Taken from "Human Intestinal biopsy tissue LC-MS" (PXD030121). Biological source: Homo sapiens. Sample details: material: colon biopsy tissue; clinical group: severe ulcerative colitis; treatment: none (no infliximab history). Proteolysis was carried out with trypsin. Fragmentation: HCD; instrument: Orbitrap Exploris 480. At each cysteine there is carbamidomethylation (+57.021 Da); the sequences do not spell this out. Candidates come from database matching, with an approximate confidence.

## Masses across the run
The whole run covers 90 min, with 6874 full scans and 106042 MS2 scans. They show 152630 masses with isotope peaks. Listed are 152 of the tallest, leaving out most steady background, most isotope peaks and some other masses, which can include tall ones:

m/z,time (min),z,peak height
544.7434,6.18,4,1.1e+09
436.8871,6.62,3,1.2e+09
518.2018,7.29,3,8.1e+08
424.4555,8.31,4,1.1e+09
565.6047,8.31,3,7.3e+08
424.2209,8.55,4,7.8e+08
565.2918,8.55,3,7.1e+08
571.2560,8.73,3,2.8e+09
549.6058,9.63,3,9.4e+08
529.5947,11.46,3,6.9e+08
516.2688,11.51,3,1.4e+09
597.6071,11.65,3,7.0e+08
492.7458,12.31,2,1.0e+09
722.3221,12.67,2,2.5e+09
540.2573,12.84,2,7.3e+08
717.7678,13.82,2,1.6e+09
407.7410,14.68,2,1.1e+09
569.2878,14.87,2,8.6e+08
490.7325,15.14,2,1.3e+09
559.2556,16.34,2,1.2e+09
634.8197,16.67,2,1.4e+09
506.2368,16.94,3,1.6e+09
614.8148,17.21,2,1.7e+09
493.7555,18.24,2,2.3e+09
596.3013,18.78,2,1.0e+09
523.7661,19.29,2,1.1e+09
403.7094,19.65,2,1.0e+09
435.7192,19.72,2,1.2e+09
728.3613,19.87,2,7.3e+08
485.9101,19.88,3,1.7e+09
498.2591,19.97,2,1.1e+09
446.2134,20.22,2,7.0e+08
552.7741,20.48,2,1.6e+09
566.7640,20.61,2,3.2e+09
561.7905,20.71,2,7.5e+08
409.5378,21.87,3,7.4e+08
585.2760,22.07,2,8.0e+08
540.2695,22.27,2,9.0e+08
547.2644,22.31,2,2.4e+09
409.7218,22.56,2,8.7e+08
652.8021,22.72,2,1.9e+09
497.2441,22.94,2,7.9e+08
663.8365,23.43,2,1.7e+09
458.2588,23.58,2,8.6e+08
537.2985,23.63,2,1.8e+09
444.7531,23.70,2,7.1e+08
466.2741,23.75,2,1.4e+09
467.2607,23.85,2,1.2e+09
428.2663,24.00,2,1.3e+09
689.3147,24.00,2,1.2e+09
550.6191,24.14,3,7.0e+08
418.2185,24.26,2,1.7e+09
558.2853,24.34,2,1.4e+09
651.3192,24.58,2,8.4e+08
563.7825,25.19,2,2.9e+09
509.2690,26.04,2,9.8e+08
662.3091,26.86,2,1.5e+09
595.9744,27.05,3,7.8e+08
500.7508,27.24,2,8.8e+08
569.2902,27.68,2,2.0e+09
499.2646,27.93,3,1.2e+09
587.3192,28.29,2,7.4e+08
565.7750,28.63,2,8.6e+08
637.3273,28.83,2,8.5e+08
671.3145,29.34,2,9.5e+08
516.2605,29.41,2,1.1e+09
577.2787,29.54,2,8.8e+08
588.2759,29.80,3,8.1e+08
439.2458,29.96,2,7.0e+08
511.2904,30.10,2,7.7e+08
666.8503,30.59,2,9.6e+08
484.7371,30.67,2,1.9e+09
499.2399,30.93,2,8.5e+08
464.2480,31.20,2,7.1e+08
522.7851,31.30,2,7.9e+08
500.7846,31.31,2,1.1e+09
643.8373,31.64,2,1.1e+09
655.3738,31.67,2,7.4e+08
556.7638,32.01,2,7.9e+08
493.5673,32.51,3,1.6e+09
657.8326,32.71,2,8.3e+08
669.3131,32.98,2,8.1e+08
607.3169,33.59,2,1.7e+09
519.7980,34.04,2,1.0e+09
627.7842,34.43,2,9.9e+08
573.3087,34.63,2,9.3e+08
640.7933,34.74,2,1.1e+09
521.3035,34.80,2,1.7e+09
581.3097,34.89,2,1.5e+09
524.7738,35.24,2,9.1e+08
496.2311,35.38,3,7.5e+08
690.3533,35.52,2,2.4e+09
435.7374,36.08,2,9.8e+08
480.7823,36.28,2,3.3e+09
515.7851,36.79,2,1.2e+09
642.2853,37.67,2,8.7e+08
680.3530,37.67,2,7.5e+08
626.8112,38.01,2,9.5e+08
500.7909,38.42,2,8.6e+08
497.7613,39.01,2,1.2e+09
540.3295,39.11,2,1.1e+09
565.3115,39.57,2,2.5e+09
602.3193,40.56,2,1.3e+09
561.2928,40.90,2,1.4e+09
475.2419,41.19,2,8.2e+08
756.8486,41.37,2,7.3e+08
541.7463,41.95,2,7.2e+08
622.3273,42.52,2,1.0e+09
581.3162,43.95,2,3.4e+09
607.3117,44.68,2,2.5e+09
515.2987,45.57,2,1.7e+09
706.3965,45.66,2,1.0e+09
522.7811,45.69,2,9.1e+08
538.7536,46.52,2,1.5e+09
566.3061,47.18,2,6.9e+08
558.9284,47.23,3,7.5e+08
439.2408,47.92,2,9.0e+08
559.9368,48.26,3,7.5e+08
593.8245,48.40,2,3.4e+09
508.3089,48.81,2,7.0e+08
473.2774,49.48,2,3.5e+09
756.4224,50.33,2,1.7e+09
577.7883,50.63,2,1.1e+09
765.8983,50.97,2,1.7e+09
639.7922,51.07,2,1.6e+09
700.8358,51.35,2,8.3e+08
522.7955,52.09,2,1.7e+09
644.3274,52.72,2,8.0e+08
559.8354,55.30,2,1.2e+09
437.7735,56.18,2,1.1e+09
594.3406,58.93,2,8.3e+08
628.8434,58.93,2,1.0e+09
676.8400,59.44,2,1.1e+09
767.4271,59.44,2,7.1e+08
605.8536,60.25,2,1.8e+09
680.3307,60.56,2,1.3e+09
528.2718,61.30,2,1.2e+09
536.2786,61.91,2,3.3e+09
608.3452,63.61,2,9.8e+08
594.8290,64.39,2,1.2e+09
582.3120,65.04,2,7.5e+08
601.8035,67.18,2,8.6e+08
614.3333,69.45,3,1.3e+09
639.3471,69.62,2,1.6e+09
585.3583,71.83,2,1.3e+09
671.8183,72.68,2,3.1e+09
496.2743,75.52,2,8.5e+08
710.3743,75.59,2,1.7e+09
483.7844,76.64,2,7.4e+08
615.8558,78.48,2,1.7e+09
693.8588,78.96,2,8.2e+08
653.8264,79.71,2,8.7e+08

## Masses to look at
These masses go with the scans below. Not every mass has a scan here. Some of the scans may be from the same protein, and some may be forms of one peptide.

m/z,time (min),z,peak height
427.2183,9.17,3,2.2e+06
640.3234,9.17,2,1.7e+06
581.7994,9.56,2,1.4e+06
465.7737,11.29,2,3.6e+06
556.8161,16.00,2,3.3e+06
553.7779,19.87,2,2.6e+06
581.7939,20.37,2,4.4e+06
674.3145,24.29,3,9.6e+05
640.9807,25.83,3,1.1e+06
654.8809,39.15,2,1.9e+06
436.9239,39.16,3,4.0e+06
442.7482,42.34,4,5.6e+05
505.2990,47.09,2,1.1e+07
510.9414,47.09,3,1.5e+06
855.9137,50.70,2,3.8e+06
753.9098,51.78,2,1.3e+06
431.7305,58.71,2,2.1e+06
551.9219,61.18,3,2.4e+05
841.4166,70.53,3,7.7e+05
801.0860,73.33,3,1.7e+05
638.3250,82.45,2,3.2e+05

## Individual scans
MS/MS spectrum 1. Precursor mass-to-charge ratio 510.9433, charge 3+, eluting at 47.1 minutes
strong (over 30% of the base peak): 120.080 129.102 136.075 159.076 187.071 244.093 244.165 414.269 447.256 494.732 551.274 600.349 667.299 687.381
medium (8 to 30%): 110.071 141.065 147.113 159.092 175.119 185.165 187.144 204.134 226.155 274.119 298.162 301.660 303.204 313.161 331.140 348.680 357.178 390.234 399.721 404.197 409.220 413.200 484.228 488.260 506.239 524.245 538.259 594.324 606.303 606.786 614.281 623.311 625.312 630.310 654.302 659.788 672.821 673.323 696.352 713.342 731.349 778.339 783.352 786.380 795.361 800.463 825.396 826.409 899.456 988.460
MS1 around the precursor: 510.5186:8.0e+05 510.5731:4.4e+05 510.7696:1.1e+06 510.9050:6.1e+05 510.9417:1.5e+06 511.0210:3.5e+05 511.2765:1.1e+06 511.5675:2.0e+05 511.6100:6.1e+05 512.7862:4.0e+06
Peaks accounted for: y1 (147.113), y2 (244.165), y4 (414.269), y5 (600.349), y6 (687.381), y7 (800.463), b6 (630.310), b7 (731.349), y1-H2O (129.102), y2-H2O (226.155), b7-H2O (713.342), b7-H2O 2+ (357.178), internal SWG (331.140), imm. W (159.092)
Top hit: VDKDTATLSWGLPK
P(correct): 99%
Source protein: Neural cell adhesion molecule L1-like protein (CHL1, O00533)

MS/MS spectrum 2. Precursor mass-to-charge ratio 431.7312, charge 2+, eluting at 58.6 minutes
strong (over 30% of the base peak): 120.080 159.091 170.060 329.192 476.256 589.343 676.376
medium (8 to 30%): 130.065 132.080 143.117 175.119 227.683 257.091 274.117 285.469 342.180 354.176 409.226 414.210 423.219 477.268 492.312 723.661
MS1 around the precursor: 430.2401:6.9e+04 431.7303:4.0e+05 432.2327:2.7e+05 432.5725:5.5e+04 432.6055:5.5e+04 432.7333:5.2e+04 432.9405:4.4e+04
Peaks accounted for: y1 (175.119), y3 (329.192), y4 (476.256), y5 (589.343), y6 (676.376), b2 (274.117), precursor-NH3 2+ (423.219), imm. F (120.080), imm. W (159.091)
Top hit: WSLFGPR
P(correct): 99%
Source protein: Putative monooxygenase p33MONOX (KIAA1191, Q96A73)

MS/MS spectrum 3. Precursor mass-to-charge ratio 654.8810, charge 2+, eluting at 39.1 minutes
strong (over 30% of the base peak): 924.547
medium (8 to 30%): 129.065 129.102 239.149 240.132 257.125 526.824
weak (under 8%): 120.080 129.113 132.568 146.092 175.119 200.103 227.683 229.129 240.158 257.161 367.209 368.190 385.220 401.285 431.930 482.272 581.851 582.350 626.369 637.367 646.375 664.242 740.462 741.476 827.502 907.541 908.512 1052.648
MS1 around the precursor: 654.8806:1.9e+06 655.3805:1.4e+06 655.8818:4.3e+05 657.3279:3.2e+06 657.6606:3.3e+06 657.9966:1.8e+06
Peaks accounted for: y1 (175.119), y3 (401.285), y6 (740.462), y7 (827.502), y8 (924.547), y9 (1052.648), y9 2+ (526.824), y11 2+ (626.369), b2 (129.065), b3 (257.125), b4 (385.220), b5 (482.272), y8-NH3 (907.541), y10-H2O 2+ (581.851), y10-NH3 2+ (582.350), b4-H2O (367.209), b4-NH3 (368.190), a3 (229.129), precursor-NH3 2+ (646.375), internal AQ (200.103), internal QK (257.161), imm. R (129.113)
Top hit: GAQKPSPLELIR
P(correct): 99%
Source protein: Putative monooxygenase p33MONOX (KIAA1191, Q96A73)

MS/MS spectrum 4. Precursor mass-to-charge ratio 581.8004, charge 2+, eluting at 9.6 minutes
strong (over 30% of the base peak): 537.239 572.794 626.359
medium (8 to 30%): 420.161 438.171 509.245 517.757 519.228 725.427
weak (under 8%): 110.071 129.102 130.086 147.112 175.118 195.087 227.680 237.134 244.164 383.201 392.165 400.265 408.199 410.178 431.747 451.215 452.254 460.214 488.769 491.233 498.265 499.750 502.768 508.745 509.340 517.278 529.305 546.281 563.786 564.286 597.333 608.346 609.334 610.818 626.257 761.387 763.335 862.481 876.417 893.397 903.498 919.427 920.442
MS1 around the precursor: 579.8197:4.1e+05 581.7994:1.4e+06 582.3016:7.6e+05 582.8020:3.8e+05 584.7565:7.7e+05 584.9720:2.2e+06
Peaks accounted for: y1 (147.112), y2 (244.164), y3 (400.265), y4 (529.305), y5 (626.359), y6 (725.427), y7 (862.481), y7 2+ (431.747), y9 2+ (488.769), y10 2+ (517.278), b5 (438.171), b6 (537.239), b8 (763.335), b9 (919.427), b9 2+ (460.214), b10 2+ (508.745), y1-H2O (129.102), y1-NH3 (130.086), y5-H2O (608.346), y5-NH3 (609.334), b5-H2O (420.161), b6-H2O (519.228), b9-H2O 2+ (451.215), a5 (410.178), a6 (509.245), precursor-H2O 2+ (572.794), internal GH (195.087), internal HV (237.134), internal PER (383.201), imm. H (110.071)
Top hit: EGGGHVPERPK
P(correct): 99%
Source protein: Lymphocyte-specific protein 1 (LSP1, P33241)

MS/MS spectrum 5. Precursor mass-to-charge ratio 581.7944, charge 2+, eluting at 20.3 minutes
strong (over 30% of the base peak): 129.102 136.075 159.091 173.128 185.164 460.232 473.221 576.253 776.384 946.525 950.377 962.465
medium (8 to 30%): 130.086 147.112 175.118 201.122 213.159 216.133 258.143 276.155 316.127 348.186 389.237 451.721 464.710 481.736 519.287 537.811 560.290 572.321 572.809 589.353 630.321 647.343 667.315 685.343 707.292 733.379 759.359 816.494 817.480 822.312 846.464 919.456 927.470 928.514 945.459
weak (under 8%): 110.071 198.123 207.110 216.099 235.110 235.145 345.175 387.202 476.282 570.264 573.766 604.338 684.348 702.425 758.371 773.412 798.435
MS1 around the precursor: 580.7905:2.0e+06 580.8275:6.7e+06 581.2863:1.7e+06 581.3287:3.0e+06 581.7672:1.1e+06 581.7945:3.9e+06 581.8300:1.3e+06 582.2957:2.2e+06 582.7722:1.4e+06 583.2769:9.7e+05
Peaks accounted for: y1 (147.112), y4 (348.186), y5 (519.287), y6 (647.343), y7 (776.384), y8 (962.465), y8 2+ (481.736), b2 (201.122), b3 (387.202), y1-H2O (129.102), y1-NH3 (130.086), y2-H2O (216.133), y6-NH3 (630.321), y7-H2O (758.371), y7-NH3 (759.359), y8-NH3 2+ (473.221), a2 (173.128), imm. W (159.091)
Top hit: SLWEQK[+43.0058]GGSK
P(correct): 85%
Could also be: something unlisted [15%]
Source protein: Lymphocyte-specific protein 1 (LSP1, P33241)

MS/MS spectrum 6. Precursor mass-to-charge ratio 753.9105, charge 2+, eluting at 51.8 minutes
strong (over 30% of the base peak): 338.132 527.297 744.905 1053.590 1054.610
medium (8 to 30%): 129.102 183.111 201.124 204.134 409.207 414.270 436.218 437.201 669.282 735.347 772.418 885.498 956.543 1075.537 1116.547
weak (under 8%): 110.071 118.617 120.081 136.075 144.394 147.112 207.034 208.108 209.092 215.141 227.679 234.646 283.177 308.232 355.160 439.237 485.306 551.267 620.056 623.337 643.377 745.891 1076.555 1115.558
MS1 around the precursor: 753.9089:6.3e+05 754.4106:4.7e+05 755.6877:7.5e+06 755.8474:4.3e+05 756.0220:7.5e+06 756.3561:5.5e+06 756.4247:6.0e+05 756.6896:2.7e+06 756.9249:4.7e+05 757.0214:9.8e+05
Peaks accounted for: y1 (147.112), y2 (204.134), y4 (414.270), y5 (485.306), y7 (643.377), y8 (772.418), y9 (885.498), y10 (956.543), y11 (1053.590), y11 2+ (527.297), b3 (355.160), y1-H2O (129.102), b2-H2O (208.108), b2-NH3 (209.092), b3-NH3 (338.132), b4-H2O (436.218), b4-NH3 (437.201), b11-H2O (1075.537), precursor-H2O 2+ (744.905)
Top hit: QPEVPALEASAPLGK
P(correct): 99%
Source protein: Putative monooxygenase p33MONOX (KIAA1191, Q96A73)

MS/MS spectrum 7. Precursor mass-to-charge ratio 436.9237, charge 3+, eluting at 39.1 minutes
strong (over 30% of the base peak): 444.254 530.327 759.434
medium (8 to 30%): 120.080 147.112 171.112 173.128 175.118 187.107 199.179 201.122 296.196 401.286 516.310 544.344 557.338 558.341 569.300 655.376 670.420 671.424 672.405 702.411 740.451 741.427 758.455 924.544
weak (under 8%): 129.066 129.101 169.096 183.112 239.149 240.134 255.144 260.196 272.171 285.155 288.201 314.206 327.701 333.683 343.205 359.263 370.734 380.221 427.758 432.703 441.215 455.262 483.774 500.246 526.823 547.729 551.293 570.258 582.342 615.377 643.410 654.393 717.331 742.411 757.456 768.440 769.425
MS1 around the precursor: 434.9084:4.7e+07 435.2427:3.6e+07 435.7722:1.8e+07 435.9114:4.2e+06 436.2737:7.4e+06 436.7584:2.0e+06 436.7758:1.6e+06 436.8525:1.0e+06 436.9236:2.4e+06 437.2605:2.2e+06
The same neutral mass as scan 3, in a different charge state and at about the same time. The peaks in common include that scan's b2, y1, y3, y8 and y9 2+.
Peaks accounted for: y1 (175.118), y2 (288.201), y3 (401.286), y4 (530.327), y5 (643.410), y6 2+ (370.734), y8 (924.544), y9 2+ (526.823), b2 (129.066), b6 (569.300), b6 2+ (285.155), b7 2+ (333.683), y10-NH3 2+ (582.342), b6-H2O (551.293)
Top hit: GAQKPSPLELIR
P(correct): 99%
Source protein: Putative monooxygenase p33MONOX (KIAA1191, Q96A73)
Probably mixed in: LSLITAPR [z=2] - b2 (201.122), y2 (272.171), b3 (314.206), y3 (343.205), y4 (444.254), y5 (557.338), y6 (670.420), y7 (757.456)

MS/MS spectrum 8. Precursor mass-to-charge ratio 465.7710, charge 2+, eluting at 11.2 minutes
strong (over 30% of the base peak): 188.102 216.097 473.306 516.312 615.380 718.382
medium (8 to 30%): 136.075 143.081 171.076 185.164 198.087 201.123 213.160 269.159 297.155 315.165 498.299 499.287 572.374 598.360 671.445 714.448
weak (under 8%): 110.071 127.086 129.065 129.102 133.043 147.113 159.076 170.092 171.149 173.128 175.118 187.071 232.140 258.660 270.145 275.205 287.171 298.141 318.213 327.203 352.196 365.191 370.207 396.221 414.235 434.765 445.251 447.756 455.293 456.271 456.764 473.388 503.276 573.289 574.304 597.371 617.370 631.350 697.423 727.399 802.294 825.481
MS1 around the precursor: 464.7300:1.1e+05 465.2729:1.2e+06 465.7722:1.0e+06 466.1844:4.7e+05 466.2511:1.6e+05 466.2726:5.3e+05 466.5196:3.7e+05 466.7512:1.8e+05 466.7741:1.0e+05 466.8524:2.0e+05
Peaks accounted for: y1 (175.118), y4 (445.251), y6 (631.350), y7 (718.382), b2 (213.160), a2 (185.164), precursor-H2O 2+ (456.764)
Top hit: LVSSVAAQR
P(correct): 90%
Source protein: Regulator of G-protein signaling 14 (RGS14, O43566)

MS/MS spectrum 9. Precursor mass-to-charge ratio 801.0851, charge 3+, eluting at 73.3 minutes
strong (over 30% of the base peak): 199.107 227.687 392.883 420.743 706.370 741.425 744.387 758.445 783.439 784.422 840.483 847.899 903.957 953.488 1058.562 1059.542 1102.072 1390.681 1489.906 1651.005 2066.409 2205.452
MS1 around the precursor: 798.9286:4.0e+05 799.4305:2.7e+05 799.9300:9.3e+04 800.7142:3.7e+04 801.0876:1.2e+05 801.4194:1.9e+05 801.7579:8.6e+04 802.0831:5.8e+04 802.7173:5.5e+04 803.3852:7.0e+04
Peaks accounted for: y8 (840.483), y8 2+ (420.743), y17 2+ (903.957), y18 2+ (953.488), y20 2+ (1058.562), y21 2+ (1102.072), b2 (199.107)
Top hit: TPSPLVLEGTIEQSSPPLSPTTK with a sodium ion in place of a proton (+21.982 Da); the site is not settled
P(correct): 40%
Could also be: something unlisted [60%]
Source protein: Lymphocyte-specific protein 1 (LSP1, P33241), if the peptide is right

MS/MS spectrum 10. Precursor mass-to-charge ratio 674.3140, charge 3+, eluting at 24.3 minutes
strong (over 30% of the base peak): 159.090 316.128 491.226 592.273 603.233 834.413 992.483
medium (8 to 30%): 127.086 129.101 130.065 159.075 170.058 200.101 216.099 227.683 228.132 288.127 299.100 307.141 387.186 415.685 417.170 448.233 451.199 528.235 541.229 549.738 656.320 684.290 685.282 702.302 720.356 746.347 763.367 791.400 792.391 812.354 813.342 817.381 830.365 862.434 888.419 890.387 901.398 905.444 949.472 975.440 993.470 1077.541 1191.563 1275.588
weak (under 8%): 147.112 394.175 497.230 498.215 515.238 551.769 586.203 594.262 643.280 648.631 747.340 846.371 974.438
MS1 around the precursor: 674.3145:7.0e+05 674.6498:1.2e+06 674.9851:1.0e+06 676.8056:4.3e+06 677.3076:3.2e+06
Peaks accounted for: y1 (147.112), y2 (307.141), y3 (394.175), y4 (491.226), y5 (592.273), y6 (763.367), y7 (834.413), y8 (905.444), y9 (992.483), y11 (1191.563), b2 (316.128), b3 (417.170), b5 (603.233), b6 (702.302), b7 (830.365), b8 (901.398), y1-H2O (129.101), y5-NH3 2+ (288.127), y6-NH3 (746.347), y7-NH3 (817.381), y8-NH3 (888.419), y9-NH3 (975.440), y10-H2O 2+ (551.769), b6-H2O (684.290), b7-H2O (812.354), b7-NH3 (813.342), internal TG (159.075), internal QA (200.101), internal VQ (228.132), internal TGEV (387.186), imm. W (159.090)
Top hit: WETGEVQAQSAAK[+43.0058]TPSCK
P(correct): 90%
Source protein: Lymphocyte-specific protein 1 (LSP1, P33241)

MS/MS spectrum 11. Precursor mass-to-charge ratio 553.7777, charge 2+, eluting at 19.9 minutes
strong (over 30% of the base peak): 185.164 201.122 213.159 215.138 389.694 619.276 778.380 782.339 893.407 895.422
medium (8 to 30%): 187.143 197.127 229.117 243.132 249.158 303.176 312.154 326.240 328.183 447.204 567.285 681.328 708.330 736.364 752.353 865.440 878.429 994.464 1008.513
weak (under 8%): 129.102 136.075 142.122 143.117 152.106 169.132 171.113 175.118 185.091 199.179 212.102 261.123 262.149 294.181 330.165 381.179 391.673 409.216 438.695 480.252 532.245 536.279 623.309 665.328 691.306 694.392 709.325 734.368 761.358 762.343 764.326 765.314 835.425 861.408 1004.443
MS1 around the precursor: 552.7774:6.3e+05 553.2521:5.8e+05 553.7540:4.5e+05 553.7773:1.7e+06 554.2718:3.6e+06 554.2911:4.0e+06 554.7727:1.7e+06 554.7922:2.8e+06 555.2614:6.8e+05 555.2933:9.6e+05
Peaks accounted for: y4 (536.279), y6 (708.330), y8 (878.429), b2 (229.117), b3 (328.183), y1-H2O (129.102), y6-NH3 (691.306), y7-H2O (761.358), y7-NH3 (762.343), y7-H2O 2+ (381.179), y8-NH3 (861.408), a2 (201.122)
Top hit: DIVAGDMSK[+43.0058]K
P(correct): 35%
Could also be: something unlisted [65%]
Source protein: Lymphocyte-specific protein 1 (LSP1, P33241), if the peptide is right

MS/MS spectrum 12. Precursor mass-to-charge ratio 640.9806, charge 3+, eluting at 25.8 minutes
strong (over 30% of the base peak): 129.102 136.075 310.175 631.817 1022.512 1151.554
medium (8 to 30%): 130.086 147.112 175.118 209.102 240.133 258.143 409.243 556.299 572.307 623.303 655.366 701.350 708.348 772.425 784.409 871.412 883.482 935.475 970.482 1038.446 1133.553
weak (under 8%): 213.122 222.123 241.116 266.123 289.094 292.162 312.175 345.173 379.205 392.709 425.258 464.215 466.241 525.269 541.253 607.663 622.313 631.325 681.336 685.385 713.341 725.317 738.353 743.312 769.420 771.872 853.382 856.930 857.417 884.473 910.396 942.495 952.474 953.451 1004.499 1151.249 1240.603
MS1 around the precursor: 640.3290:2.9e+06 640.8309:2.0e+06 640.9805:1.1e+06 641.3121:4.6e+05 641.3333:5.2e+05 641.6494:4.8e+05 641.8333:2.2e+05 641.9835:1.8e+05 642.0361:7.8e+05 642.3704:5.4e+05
Peaks accounted for: y1 (175.118), y2 (312.175), y3 (425.258), y4 (556.299), y5 (655.366), y6 (784.409), y6 2+ (392.709), y7 (883.482), y11 (1240.603), y14 2+ (771.872), y16 2+ (856.930), b2 (209.102), b3 (266.123), b4 (379.205), b5 (466.241), b7 (681.336), b8 (738.353), b9 (853.382), b10 (910.396), b11 (1038.446)
Top hit: AHGISSQGN[+0.9840]GQVEVMLHR
P(correct): 98%
Source protein: Epididymis-specific alpha-mannosidase (MAN2B2, Q9Y2E5)

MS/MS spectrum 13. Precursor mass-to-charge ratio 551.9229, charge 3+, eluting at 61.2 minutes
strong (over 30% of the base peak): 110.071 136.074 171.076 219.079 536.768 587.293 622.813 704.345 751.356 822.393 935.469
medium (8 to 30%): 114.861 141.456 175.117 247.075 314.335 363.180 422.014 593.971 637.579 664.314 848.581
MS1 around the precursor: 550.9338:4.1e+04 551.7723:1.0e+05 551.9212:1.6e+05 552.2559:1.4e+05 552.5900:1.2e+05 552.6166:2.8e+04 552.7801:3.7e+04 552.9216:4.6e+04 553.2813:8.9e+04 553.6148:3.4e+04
Peaks accounted for: y1 (175.117), y3 (363.180), y6 (664.314), y7 (751.356), y8 (822.393), y9 (935.469), y10 2+ (536.768), y11 2+ (587.293), y12 2+ (622.813), y13 2+ (704.345), b2 (247.075), a2 (219.079), imm. H (110.071), imm. Y (136.074)
Top hit: DMYATHLASGMLGMR
P(correct): 99%
Source protein: Epididymis-specific alpha-mannosidase (MAN2B2, Q9Y2E5)

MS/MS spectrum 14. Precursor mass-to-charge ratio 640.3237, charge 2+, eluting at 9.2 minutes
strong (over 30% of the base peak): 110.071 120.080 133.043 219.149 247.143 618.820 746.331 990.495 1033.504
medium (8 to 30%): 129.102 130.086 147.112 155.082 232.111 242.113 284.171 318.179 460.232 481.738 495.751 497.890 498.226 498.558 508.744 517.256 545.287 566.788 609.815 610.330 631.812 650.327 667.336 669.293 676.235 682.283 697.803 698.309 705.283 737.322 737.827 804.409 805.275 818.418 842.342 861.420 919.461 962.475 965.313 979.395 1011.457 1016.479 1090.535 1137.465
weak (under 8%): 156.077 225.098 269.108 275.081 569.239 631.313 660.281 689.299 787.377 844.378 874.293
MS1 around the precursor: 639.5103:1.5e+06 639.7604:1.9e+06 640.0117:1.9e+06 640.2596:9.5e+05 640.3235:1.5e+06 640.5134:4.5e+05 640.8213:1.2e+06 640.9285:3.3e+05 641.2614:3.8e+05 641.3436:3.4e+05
Peaks accounted for: y1 (147.112), y4 (610.330), y5 (667.336), y6 (804.409), y7 (861.420), y8 (962.475), y8 2+ (481.738), y9 (1033.504), y9 2+ (517.256), y10 2+ (566.788), b2 (247.143), b3 (318.179), y1-H2O (129.102), y1-NH3 (130.086), y5-NH3 (650.327), y6-NH3 (787.377), y7-NH3 (844.378), y9-NH3 (1016.479), y9-NH3 2+ (508.744), a2 (219.149), precursor-H2O 2+ (631.313), precursor-NH3 2+ (631.812), imm. H (110.071), imm. F (120.080)
Top hit: FVATGHGK[+43.0058]YEK
P(correct): 85%
Could also be: something unlisted [15%]
Source protein: Lymphocyte-specific protein 1 (LSP1, P33241)

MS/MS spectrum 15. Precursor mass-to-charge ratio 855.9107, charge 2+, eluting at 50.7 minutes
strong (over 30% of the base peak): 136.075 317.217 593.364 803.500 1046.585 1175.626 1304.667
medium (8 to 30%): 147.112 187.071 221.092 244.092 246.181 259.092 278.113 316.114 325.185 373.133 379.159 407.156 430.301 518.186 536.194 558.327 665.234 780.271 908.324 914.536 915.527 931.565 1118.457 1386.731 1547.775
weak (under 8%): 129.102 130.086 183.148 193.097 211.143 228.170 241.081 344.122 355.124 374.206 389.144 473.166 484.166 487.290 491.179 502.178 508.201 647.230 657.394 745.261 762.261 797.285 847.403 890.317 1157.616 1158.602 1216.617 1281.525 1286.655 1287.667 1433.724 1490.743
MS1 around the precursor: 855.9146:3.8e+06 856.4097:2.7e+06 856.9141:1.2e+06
Peaks accounted for: y1 (147.112), y2 (246.181), y3 (317.217), y4 (430.301), y5 (593.364), y7 (803.500), y8 (931.565), y9 (1046.585), y10 (1175.626), y11 (1304.667), y12 (1433.724), y13 (1490.743), b2 (221.092), b3 (278.113), b4 (407.156), b5 (536.194), b6 (665.234), b7 (780.271), b8 (908.324), b10 (1118.457), b11 (1281.525), y1-H2O (129.102), y1-NH3 (130.086), y2-H2O (228.170), y8-NH3 (914.536), y10-H2O (1157.616), y10-NH3 (1158.602), y11-H2O (1286.655), b4-H2O (389.144), b5-H2O (518.186), b6-H2O (647.230), b7-H2O (762.261), b8-H2O (890.317), a2 (193.097), a4 (379.159), a5 (508.201), precursor-NH3 2+ (847.403), internal PI-CO (183.148), internal GE (187.071), internal PI (211.143), internal EE-H2O (241.081), internal DQ (244.092), internal EE (259.092), internal GEE (316.114), internal EDQ-H2O (355.124), internal EDQ (373.133), internal PIY (374.206), internal PIYL (487.290), internal EEDQ (502.178), internal PIYLA (558.327), internal PIYLAV (657.394), imm. Y (136.075)
Top hit: YGGEEEDQPIYLAVK
P(correct): 98%
Source protein: Neudesin (NENF, Q9UMX5)

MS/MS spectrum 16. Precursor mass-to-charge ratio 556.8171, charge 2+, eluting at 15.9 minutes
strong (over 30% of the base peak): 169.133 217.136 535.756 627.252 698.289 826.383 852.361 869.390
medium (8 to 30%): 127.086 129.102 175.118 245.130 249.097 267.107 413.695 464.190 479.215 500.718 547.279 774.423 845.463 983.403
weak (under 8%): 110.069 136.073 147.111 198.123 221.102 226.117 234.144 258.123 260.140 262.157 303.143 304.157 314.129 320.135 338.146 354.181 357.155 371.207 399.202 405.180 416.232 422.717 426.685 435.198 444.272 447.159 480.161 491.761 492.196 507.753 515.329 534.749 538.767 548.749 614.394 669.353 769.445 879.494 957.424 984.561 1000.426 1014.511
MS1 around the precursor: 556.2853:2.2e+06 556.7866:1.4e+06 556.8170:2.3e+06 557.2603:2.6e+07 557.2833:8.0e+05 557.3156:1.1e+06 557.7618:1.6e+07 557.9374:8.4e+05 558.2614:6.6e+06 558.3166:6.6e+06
Peaks accounted for: y1 (147.111), y2 (234.144), y7 (769.445), b6 (669.353), b8 (879.494), y1-H2O (129.102), b2-H2O (198.123)
Top hit: KSQPDLPISK
P(correct): 90%
Source protein: Lymphocyte-specific protein 1 (LSP1, P33241)
Probably mixed in: EHACVVAGLR [z=2] - y1 (175.118), b2 (267.107), b3 (338.146), y5 (515.329), y6 (614.394), y7 (774.423), y8 (845.463)

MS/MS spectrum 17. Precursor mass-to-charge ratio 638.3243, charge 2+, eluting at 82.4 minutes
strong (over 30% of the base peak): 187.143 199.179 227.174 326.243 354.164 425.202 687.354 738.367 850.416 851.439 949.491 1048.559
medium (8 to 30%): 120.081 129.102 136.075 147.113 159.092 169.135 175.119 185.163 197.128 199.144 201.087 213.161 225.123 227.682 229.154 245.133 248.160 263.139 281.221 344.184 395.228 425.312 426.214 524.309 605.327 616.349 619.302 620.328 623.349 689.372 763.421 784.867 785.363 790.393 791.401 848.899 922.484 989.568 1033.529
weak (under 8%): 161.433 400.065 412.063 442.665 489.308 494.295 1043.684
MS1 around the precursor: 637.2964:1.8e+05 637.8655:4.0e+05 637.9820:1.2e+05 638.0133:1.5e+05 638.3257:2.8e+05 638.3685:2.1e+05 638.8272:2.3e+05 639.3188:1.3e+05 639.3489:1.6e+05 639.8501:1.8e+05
Peaks accounted for: y1 (147.113), y2 (248.160), y3 (395.228), y4 (494.295), y5 (623.349), y6 (738.367), y7 (851.439), y8 (922.484), y9 (1033.529), b3 (354.164), b4 (425.202), y1-H2O (129.102), y5-H2O (605.327), b2-H2O (225.123), imm. F (120.081)
Top hit: ELE[-18.0106]ALDEVFTK
P(correct): 45%
Could also be: E[-18.0106]LEALDEVFTK [45%]
These differ only in where the modification sits.
Source protein: Neudesin (NENF, Q9UMX5)

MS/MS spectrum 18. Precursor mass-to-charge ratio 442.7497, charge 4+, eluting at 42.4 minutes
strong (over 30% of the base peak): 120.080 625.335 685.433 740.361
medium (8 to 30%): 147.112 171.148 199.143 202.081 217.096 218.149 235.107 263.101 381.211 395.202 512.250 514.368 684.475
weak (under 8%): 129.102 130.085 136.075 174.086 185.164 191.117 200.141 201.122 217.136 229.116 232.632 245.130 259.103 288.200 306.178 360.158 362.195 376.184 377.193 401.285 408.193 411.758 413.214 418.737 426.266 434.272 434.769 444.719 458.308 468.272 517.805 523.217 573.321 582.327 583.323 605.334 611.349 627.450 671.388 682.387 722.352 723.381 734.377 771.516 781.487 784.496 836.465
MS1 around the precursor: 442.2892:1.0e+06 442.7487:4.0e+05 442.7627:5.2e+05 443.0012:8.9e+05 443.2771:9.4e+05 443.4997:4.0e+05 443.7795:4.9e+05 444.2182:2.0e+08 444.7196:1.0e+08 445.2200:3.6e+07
Peaks accounted for: y1 (147.112), y6 (723.381), y6 2+ (362.195), y7 (836.465), y7 2+ (418.737), y8 2+ (468.272), y9 2+ (517.805), y10 2+ (582.327), b4 (395.202), b6 (605.334), b7 (734.377), y1-H2O (129.102), y1-NH3 (130.085), y10-H2O 2+ (573.321), b4-H2O (377.193)
Top hit: HGLSPLEVVLHRPGEK
P(correct): 90%
Source protein: Regulator of G-protein signaling 14 (RGS14, O43566)
Probably mixed in: NSGIIILR [z=2] - b2 (202.081), b3 (259.103), y2 (288.200), y3 (401.285), y4 (514.368), y5 (627.450), y6 (684.475)

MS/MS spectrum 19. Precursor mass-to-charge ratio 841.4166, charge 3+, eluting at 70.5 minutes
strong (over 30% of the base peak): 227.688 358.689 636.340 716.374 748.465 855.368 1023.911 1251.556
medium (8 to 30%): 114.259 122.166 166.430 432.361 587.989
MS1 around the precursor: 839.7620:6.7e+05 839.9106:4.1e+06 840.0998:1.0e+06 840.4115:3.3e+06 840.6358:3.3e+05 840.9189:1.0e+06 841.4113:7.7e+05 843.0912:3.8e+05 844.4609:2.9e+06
Peaks accounted for: y6 (716.374), y6 2+ (358.689), y11 2+ (636.340), b7 (855.368), b11 (1251.556)
Top hit: HELCLSDPGLEPPVYVPPPSYR
P(correct): 60%
Could also be: something unlisted [40%]
Source protein: Junctional cadherin 5-associated protein (JCAD, Q9P266), if the peptide is right

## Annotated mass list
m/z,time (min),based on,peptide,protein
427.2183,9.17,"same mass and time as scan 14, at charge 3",FVATGHGK[+43.0058]YEK,LSP1
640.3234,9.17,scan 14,FVATGHGK[+43.0058]YEK,LSP1
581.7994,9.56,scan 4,EGGGHVPERPK,LSP1
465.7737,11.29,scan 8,LVSSVAAQR,RGS14
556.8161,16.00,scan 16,KSQPDLPISK,LSP1
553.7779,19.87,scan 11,DIVAGDMSK[+43.0058]K (only a guess),"LSP1, if the peptide is right"
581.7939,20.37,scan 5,SLWEQK[+43.0058]GGSK,LSP1
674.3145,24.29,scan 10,WETGEVQAQSAAK[+43.0058]TPSCK,LSP1
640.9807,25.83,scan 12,AHGISSQGN[+0.9840]GQVEVMLHR,MAN2B2
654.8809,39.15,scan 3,GAQKPSPLELIR,KIAA1191
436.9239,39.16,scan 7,GAQKPSPLELIR,KIAA1191
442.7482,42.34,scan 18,HGLSPLEVVLHRPGEK,RGS14
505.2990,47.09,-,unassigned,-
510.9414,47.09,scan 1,VDKDTATLSWGLPK,CHL1
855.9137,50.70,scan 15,YGGEEEDQPIYLAVK,NENF
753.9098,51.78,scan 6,QPEVPALEASAPLGK,KIAA1191
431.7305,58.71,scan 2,WSLFGPR,KIAA1191
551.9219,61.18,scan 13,DMYATHLASGMLGMR,MAN2B2
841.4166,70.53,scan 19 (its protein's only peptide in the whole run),HELCLSDPGLEPPVYVPPPSYR (uncertain),"JCAD, if the peptide is right (rests on one peptide)"
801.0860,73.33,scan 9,TPSPLVLEGTIEQSSPPLSPTTK + a sodium ion in place of a proton (+21.982 Da) (site open) (only a guess),"LSP1, if the peptide is right"
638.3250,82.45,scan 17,ELE[-18.0106]ALDEVFTK (site uncertain),NENF

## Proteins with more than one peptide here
- Scans 2, 3, 6 and 7: 3 peptides of Putative monooxygenase p33MONOX (KIAA1191, Q96A73). These scans cover residues 5-19, 223-229 and 246-257 of its 305 residues.
- Scans 4, 5, 10, 14 and 16: 5 peptides of Lymphocyte-specific protein 1 (LSP1, P33241). These scans cover residues 50-60, 217-226, 267-284, 295-304 and 320-330 of its 339 residues. Scans 9 and 11 may belong here too.
- Scans 8 and 18: 2 peptides of Regulator of G-protein signaling 14 (RGS14, O43566). These scans cover residues 407-422 and 430-438 of its 566 residues.
- Scans 12 and 13: 2 peptides of Epididymis-specific alpha-mannosidase (MAN2B2, Q9Y2E5). These scans cover residues 433-447 and 778-795 of its 1009 residues.
- Scans 15 and 17: 2 peptides of Neudesin (NENF, Q9UMX5). These scans cover residues 55-69 and 121-131 of its 172 residues.